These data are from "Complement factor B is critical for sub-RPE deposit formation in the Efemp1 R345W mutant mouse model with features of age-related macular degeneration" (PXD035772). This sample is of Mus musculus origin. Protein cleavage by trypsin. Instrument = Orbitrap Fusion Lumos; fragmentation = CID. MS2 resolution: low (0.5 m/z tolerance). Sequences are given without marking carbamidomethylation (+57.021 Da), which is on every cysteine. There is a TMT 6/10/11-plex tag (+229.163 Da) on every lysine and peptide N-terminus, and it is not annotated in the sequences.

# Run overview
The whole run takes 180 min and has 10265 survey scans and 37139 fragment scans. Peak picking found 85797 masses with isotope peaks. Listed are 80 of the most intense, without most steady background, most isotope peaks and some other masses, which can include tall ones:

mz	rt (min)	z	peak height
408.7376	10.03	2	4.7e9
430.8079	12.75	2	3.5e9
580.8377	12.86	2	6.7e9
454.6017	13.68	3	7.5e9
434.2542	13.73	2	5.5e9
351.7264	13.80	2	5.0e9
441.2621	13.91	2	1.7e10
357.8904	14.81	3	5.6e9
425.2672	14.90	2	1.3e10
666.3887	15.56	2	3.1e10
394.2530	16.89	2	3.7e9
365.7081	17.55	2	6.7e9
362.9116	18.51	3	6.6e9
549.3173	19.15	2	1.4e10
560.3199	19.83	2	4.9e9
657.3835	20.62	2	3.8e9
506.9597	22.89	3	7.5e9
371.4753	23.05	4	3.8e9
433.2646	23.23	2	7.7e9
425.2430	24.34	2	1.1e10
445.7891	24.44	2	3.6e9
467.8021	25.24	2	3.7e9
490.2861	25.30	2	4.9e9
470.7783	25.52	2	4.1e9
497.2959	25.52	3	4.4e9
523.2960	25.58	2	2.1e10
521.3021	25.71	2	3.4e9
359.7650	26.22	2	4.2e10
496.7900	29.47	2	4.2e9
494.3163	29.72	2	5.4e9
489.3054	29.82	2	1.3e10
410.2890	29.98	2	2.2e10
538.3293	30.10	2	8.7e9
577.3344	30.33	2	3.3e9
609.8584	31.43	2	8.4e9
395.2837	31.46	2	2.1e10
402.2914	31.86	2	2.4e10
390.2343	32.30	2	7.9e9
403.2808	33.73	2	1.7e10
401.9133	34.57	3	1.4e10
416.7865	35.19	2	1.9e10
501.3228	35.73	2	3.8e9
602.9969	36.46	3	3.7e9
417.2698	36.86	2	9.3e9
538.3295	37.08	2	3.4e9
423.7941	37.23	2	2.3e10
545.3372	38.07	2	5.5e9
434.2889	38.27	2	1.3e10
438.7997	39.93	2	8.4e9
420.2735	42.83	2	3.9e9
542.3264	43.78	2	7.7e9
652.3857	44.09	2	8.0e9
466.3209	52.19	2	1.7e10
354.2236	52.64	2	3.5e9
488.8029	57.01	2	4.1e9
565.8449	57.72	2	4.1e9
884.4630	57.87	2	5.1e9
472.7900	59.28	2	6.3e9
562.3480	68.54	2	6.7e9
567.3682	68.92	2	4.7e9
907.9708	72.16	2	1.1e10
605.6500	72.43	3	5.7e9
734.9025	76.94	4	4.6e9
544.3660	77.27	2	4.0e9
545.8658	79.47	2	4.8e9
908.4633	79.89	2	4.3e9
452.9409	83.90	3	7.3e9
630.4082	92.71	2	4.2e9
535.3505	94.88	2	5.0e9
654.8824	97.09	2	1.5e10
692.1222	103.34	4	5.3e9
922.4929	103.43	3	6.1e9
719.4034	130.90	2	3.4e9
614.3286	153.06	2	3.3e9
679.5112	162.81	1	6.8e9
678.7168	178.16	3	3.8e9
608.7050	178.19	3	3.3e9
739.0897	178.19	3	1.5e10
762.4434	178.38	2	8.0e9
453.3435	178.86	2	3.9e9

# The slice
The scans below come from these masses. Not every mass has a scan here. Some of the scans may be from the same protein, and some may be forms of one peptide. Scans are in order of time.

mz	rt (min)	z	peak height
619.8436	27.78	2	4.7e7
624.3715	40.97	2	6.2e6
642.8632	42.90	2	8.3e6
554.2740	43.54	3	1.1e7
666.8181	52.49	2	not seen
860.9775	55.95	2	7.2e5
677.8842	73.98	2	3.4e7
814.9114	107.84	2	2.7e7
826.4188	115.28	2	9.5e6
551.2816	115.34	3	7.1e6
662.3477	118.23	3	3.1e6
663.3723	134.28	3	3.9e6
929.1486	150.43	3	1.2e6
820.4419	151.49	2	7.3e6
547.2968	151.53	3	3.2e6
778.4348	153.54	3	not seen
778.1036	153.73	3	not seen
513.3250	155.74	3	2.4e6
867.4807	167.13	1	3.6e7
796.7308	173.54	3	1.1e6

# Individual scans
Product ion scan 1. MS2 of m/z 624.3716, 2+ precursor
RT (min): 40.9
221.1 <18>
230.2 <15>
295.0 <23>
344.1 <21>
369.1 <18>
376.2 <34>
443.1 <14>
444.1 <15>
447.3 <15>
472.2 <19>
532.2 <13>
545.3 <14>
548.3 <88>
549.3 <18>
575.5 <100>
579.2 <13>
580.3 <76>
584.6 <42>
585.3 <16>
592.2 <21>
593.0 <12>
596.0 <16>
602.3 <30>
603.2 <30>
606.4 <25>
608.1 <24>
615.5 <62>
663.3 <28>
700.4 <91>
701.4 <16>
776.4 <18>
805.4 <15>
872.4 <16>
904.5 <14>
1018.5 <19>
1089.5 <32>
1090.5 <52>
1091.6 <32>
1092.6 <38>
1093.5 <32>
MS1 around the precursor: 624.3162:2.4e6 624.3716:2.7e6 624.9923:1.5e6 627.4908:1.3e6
Assigned peaks: b_1 (344.1); y_1 (376.2); a_2 (444.1); y_2 (447.3); b_2 (472.2); y_3 (548.3); y_3 13C (549.3); b_3 (585.3); parent-H2O++ (615.5); y_4 (663.3); b_4 (700.4); b_4 13C (701.4); y_5 (776.4); b_6 (872.4); y_6 (904.5)
Likeliest peptide: NQLDTAK
Certainty: 99%
Runners-up: none in contention

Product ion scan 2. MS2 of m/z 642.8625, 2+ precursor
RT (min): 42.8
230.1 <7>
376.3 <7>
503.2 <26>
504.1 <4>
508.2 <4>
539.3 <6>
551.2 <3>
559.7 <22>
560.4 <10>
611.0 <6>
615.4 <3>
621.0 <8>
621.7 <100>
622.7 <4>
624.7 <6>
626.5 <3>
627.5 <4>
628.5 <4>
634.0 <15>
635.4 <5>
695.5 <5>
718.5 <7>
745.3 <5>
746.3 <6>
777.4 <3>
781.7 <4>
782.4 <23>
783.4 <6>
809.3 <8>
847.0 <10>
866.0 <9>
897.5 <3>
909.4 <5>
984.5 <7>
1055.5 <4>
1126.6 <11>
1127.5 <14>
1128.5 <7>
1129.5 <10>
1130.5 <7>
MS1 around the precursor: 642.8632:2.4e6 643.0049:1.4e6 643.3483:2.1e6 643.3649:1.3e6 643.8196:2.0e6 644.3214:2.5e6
Assigned peaks: y_1 (376.3); b_3 (503.2); b_3 13C (504.1); y_2 (539.3); parent-H2O++ (634.0); y_4 (695.5); b_6 (746.3); y_5 (782.4); y_5 13C (783.4); y_6 (897.5); b_7 (909.4); y_7 (984.5)
Likeliest peptide: ASDSGVYK
Certainty: 99%
Runners-up: none in contention

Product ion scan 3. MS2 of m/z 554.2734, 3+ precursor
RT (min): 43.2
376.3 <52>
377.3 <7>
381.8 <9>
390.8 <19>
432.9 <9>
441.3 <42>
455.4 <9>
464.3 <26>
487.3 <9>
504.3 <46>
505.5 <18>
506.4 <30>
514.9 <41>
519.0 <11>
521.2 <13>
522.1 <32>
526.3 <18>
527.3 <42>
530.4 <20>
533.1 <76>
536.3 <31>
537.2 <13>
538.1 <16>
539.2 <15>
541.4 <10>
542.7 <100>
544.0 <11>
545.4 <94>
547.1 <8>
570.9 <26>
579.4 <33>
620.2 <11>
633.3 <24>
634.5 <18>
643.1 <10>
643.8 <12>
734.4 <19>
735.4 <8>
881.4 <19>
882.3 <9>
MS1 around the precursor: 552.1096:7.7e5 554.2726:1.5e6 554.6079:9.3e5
Assigned peaks: y_1 (376.3); y_1 13C (377.3); y_4-H2O++ (381.8); y_4++ (390.8); b_5++ (441.3); y_5++ (464.3); y_2-NH3 (487.3); y_2 (504.3); b_6++ (514.9); y_6++ (521.2); b_7++ (579.4); b_3 (620.2); y_3 (633.3); b_4 (734.4); b_4 13C (735.4); b_5 (881.4); b_5 13C (882.3)
Likeliest peptide: QDFNM[Oxidation]M[Oxidation]EQK
Certainty: 99%
Runners-up: none in contention

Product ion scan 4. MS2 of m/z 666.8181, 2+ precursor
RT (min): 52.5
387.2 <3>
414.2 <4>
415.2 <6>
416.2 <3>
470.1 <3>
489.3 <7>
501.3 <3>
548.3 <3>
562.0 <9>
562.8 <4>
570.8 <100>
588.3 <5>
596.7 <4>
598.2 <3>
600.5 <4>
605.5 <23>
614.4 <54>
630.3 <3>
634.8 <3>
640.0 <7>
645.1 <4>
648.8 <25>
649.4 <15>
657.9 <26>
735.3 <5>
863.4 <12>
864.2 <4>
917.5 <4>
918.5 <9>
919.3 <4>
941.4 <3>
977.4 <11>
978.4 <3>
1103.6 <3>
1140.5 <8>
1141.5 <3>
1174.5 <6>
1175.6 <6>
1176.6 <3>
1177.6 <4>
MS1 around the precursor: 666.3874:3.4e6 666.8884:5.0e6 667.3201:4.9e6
Assigned peaks: b_2 (414.2); y_4 (470.1); b_3 (501.3); b_4 (588.3); y_6 (598.2); parent-H2O++ (657.9); b_5 (735.3); b_7 (863.4); b_7 13C (864.2); b_8 (977.4); b_8 13C (978.4); b_9 (1140.5); b_9 13C (1141.5)
Likeliest peptide: ALSSM[Oxidation]GANYSS
Certainty: 99%
Runners-up: none in contention

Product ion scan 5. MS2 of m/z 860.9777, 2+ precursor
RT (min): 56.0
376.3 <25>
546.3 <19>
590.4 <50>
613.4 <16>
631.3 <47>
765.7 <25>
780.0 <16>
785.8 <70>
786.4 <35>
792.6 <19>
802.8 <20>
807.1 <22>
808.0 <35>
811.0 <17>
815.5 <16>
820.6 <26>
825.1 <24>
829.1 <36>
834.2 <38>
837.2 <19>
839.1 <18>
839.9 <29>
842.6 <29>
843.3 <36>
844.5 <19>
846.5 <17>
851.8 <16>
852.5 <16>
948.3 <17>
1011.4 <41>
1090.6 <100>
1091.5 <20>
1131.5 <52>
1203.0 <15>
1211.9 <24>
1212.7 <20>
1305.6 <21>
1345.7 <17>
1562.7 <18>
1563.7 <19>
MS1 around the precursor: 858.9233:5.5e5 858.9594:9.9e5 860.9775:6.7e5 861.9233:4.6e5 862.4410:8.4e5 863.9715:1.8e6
Assigned peaks: y_1 (376.3); y_8++ (546.3); y_3 (590.4); b_4-H2O (613.4); b_4 (631.3); y_5 (792.6); b_6 (815.5); parent-H2O++ (851.8); y_8 (1090.6); y_8 13C (1091.5); b_9 (1131.5); y_10 (1305.6); b_11 (1345.7)
Likeliest peptide: SVSQPSNSDTIK
Certainty: 99%
Runners-up: none in contention

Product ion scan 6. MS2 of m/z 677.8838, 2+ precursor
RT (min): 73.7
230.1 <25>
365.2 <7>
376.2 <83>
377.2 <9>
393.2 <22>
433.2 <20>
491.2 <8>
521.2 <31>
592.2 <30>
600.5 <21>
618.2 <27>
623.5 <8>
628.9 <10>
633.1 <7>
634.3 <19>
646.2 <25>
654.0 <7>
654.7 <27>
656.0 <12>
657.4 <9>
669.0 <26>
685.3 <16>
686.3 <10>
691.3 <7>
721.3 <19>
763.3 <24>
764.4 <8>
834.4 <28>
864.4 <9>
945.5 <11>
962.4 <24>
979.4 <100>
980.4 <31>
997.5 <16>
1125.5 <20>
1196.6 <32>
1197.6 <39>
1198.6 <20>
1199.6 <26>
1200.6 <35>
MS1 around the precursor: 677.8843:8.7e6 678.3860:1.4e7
Assigned peaks: a_1 (365.2); y_1 (376.2); y_1 13C (377.2); b_1 (393.2); y_2 (491.2); b_2 (521.2); y_3 (592.2); b_3 (634.3); parent-H2O++ (669.0); y_4 (721.3); b_4 (763.3); b_4 13C (764.4); y_5 (834.4); b_5 (864.4); y_6-NH3 (945.5); y_6 (962.4); b_6 (979.4); b_6 13C (980.4)
Likeliest peptide: YQLETDK
Certainty: 99%
Runners-up: none in contention

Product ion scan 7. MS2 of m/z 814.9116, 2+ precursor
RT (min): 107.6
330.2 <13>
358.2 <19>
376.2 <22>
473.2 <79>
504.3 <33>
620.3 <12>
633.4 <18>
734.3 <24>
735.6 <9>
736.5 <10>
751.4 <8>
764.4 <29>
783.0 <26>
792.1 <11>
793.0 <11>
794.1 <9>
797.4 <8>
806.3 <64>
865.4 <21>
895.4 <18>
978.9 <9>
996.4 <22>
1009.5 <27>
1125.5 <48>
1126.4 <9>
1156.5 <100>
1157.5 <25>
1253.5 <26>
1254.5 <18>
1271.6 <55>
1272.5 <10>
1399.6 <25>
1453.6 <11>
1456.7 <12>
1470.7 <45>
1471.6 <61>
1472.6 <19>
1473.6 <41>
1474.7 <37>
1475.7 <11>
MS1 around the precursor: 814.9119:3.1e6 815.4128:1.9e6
Compared with scan 3, this peptide measures about 31.99 Da lighter. Shared peaks include scan 3's b_3, b_4, y_1, y_2 and y_3.
Assigned peaks: a_1 (330.2); b_1 (358.2); y_1 (376.2); b_2 (473.2); y_2 (504.3); b_3 (620.3); y_3 (633.4); b_4 (734.3); y_4 (764.4); parent-H2O++ (806.3); b_5 (865.4); y_5 (895.4); b_6 (996.4); y_6 (1009.5); b_7 (1125.5); b_7 13C (1126.4); y_7 (1156.5); y_7 13C (1157.5); b_8 (1253.5); b_8 13C (1254.5); y_8 (1271.6); y_8 13C (1272.5)
Likeliest peptide: QDFNMMEQK
Certainty: 99%
Runners-up: none in contention

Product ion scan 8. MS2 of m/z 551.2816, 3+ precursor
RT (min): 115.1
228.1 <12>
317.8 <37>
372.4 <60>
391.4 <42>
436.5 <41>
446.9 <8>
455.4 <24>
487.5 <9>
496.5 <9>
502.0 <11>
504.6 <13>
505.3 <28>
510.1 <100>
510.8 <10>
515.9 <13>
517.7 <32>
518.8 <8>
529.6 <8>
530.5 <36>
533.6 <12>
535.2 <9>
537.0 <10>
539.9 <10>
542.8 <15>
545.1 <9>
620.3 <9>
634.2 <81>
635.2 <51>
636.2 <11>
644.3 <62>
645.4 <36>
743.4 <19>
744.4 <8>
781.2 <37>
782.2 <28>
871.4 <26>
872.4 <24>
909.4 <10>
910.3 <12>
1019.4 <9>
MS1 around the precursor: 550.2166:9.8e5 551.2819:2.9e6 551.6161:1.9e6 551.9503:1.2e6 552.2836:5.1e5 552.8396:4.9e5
Assigned peaks: y_5++ (317.8); y_6++ (391.4); b_6++ (436.5); y_7-NH3++ (446.9); y_7++ (455.4); y_8++ (504.6); b_7++ (510.1); y_4 (537.0); y_5 (634.2); b_4 (644.3); b_5 (743.4); b_5 13C (744.4); y_6 (781.2); b_6 (871.4); y_7 (909.4)
Likeliest peptide: SEVVVQFPCSDR
Certainty: 99%
Runners-up: none in contention

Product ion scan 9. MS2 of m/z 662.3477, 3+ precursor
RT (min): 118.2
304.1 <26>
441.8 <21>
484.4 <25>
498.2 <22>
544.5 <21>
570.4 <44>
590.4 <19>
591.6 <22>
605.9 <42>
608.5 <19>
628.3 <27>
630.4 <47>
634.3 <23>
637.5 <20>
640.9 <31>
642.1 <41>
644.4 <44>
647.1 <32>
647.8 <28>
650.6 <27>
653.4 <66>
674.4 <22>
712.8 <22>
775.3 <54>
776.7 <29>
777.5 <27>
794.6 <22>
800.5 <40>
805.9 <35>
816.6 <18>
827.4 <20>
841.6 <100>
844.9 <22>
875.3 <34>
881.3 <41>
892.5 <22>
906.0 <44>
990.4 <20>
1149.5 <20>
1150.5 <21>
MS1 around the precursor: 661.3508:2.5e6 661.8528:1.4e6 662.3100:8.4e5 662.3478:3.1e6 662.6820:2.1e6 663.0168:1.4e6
Assigned peaks: y_2 (304.1); b_5++ (441.8); b_2-NH3 or b_6++ (498.2); b_8++ (605.9); y_5 (674.4); b_10++ (712.8); y_6 (775.3); b_11++ (776.7); y_13++ (800.5); b_12++ (841.6); b_13++ (906.0); y_8 (990.4)
Likeliest peptide: REYGFISQTLQEER
Certainty: 99%
Runners-up: none in contention

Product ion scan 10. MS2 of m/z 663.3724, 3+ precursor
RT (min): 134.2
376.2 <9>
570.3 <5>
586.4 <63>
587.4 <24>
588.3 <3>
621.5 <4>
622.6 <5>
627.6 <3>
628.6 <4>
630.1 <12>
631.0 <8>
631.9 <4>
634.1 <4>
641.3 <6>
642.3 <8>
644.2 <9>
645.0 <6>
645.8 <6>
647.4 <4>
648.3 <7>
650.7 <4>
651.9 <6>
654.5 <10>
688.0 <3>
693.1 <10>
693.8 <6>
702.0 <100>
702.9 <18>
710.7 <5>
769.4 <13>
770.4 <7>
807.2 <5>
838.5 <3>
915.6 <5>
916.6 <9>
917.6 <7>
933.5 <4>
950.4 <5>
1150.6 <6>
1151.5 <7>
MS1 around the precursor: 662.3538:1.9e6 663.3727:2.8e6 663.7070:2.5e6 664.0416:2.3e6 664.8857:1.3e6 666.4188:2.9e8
Assigned peaks: y_1 (376.2); b_3 (570.3); y_3 (586.4); y_3 13C (587.4); b_4 (641.3); b_8++ (644.2); b_9-H2O++ or b_9-NH3++ (693.1); b_9++ (702.0); b_5 (769.4); b_5 13C (770.4); y_5 (838.5); b_7 (1150.6)
Likeliest peptide: LVQAQYW[Dioxidation]HDPIK
Certainty: 90%
Runners-up: none in contention

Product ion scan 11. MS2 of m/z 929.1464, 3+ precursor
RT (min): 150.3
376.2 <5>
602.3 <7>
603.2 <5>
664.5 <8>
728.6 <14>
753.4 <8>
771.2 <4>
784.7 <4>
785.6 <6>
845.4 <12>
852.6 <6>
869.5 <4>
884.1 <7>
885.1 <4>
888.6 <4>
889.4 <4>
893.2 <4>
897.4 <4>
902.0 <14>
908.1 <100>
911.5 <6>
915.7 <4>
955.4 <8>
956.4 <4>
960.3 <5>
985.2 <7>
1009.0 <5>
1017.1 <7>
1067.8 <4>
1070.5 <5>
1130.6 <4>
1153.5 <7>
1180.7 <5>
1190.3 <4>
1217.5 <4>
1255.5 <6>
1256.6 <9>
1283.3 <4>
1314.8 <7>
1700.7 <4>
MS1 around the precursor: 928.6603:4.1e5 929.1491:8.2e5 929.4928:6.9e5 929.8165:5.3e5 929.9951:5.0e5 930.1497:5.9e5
Assigned peaks: y_1 (376.2); b_10++ (664.5); b_11++ (728.6); y_4 (753.4); y_6 (955.4); b_16++ (1017.1); y_7 (1070.5); b_9-H2O (1180.7); y_8 (1217.5); y_12 (1700.7)
Likeliest peptide: TTTRVPAELEQIM[Oxidation]DSDTFEK
Certainty: 99%
Runners-up: none in contention

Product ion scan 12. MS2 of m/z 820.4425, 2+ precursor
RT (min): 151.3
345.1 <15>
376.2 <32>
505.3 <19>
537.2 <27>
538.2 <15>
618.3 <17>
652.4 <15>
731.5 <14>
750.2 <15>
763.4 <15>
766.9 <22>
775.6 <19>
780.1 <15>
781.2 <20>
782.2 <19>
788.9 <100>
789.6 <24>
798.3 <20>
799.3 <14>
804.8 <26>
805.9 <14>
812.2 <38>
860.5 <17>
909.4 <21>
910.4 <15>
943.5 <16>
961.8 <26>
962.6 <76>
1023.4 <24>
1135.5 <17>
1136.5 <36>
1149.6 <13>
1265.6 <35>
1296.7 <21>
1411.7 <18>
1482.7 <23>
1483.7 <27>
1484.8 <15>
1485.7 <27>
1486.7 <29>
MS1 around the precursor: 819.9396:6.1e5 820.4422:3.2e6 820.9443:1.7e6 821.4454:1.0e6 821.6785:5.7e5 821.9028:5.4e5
Assigned peaks: b_1 (345.1); y_1 (376.2); y_2 (505.3); y_3 (618.3); b_3 (652.4); y_4 (731.5); b_4 (781.2); b_5 (909.4); b_5 13C (910.4); b_7 (1135.5)
Likeliest peptide: DFCEQLLEK
Certainty: 99%
Runners-up: none in contention

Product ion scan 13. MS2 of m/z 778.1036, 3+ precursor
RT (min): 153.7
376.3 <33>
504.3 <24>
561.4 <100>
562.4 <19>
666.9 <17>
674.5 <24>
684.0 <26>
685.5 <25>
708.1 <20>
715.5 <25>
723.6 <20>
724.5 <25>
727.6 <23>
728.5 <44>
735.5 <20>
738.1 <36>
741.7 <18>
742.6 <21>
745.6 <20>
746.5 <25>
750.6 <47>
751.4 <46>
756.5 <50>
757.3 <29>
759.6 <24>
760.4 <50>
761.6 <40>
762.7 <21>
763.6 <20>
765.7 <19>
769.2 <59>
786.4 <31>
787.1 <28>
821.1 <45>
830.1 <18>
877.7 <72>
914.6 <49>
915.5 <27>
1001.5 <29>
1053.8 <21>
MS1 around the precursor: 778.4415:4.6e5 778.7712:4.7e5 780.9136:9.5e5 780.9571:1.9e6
Assigned peaks: y_1 (376.3); y_2 (504.3); y_3 (561.4); y_3 13C (562.4); y_11++ (666.9); y_4 (674.5); b_4 (685.5); b_11++ (715.5); y_5 (761.6); y_5 13C (762.7); b_13++ or b_5 (786.4); b_14-H2O++ (821.1); b_14++ (830.1); b_15-H2O++ (877.7); b_6 (914.6); b_6 13C (915.5); b_7 (1001.5)
Likeliest peptide: ENVLTQSPAIM[Oxidation]AASLGQK
Certainty: 99%
Runners-up: none in contention

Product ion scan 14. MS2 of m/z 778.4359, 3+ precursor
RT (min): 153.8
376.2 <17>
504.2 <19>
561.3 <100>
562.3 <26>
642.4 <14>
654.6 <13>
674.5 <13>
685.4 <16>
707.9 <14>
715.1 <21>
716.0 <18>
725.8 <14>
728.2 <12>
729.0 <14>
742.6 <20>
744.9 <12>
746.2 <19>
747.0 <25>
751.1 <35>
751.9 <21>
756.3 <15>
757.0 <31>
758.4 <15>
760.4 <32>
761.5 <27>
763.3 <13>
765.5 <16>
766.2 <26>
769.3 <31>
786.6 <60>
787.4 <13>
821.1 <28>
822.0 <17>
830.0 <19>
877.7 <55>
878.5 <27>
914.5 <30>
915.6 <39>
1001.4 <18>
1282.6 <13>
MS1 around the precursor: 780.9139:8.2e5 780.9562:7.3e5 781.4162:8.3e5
Assigned peaks: y_1 (376.2); y_2 (504.2); y_3 (561.3); y_3 13C (562.3); y_4 (674.5); b_4 (685.4); b_12++ (751.1); a_5 (758.4); y_5 (761.5); b_5-NH3 (769.3); b_13++ (786.6); b_14-H2O++ (821.1); b_14++ (830.0); b_15-H2O++ (877.7); b_6 (914.5); b_7 (1001.4); b_10 (1282.6)
Likeliest peptide: ENVLTQSPAIM[Oxidation]AASLGQK at M+1
Certainty: 95%
Runners-up: ENVLTQSP[Oxidation]AIMAASLGQK at M+1 (5%)

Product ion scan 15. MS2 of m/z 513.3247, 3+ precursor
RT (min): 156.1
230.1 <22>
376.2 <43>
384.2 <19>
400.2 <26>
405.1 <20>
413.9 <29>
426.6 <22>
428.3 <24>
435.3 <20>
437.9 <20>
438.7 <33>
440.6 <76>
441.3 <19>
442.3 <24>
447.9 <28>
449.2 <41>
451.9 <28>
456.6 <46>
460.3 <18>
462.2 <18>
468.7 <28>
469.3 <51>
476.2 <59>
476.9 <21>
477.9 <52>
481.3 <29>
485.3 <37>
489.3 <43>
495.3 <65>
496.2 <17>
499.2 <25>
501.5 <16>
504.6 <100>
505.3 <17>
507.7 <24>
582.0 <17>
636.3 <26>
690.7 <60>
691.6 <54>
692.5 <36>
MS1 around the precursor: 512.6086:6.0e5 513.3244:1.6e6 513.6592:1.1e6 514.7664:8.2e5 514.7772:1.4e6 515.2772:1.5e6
Assigned peaks: y_1 (376.2); b_5++ (451.9); b_2-H2O (481.3); y_2 (489.3); b_2 (499.2); b_7++ (582.0); y_3 (636.3)
Likeliest peptide: RLFQQFLK
Certainty: 90%
Runners-up: none in contention

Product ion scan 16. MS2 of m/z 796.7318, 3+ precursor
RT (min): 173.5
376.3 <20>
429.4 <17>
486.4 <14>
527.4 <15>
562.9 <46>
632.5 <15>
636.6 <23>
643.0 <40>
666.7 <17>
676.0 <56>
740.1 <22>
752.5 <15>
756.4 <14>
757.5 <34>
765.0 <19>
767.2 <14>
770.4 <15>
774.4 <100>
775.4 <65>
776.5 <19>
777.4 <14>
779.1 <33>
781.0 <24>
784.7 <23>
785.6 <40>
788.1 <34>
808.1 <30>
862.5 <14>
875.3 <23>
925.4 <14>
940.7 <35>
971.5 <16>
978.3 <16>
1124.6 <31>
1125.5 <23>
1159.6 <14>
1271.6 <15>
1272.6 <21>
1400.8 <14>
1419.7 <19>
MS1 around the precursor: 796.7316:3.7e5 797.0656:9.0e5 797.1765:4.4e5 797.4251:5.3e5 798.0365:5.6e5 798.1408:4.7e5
Assigned peaks: y_1 (376.3); b_7++ (527.4); b_8++ (562.9); b_4 (632.5); b_9++ (636.6); y_5-H2O (756.4); b_11++ (757.5); y_5 (774.4); y_5 13C (775.4); b_12++ (808.1); y_6 (875.3); b_15-H2O++ (940.7); y_7-H2O (971.5); b_8 (1124.6); b_8 13C (1125.5); b_9 (1271.6)
Likeliest peptide: ALSMYEEAFQNTPEGDK
Certainty: 90%
Runners-up: none in contention

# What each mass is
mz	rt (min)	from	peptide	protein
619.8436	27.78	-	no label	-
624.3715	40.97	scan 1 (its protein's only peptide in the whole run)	NQLDTAK	Abca2 (rests on one peptide)
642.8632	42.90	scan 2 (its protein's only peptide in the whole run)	ASDSGVYK	Igsf10 (rests on one peptide)
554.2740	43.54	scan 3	QDFNM[Oxidation]M[Oxidation]EQK	Add1
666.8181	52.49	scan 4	ALSSM[Oxidation]GANYSS	Tnnt3
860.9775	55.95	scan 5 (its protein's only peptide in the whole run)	SVSQPSNSDTIK	Senp7 (rests on one peptide)
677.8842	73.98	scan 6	YQLETDK	Tnnt3
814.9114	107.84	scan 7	QDFNMMEQK	Add1
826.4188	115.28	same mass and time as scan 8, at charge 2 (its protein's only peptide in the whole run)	SEVVVQFPCSDR	Rpe65 (rests on one peptide)
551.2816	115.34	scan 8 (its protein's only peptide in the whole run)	SEVVVQFPCSDR	Rpe65 (rests on one peptide)
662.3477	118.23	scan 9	REYGFISQTLQEER	Tmcc3
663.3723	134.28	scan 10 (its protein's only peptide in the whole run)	LVQAQYW[Dioxidation]HDPIK	Ppt1 (rests on one peptide)
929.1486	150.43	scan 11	TTTRVPAELEQIM[Oxidation]DSDTFEK	Zmpste24
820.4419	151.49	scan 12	DFCEQLLEK	Grk1
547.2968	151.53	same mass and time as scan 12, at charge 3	DFCEQLLEK	Grk1
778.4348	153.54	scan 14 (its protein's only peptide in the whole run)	ENVLTQSPAIM[Oxidation]AASLGQK at M+1 (site uncertain)	Ig kappa chain V-IV region S107B (P01680) (rests on one peptide)
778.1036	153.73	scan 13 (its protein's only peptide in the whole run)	ENVLTQSPAIM[Oxidation]AASLGQK	Ig kappa chain V-IV region S107B (P01680) (rests on one peptide)
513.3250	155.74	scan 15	RLFQQFLK	Grk1
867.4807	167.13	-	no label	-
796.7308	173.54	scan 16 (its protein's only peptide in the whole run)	ALSMYEEAFQNTPEGDK	Nup98 (rests on one peptide)

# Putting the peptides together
- Scans 4 and 6: 2 peptides of Troponin T, fast skeletal muscle (Tnnt3, Q9QZ47). These scans cover residues 160-170 and 222-228 of its 272 residues.
- Scans 12 and 15: 2 peptides of Rhodopsin kinase GRK1 (Grk1, Q9WVL4). These scans cover residues 70-77 and 425-433 of its 564 residues.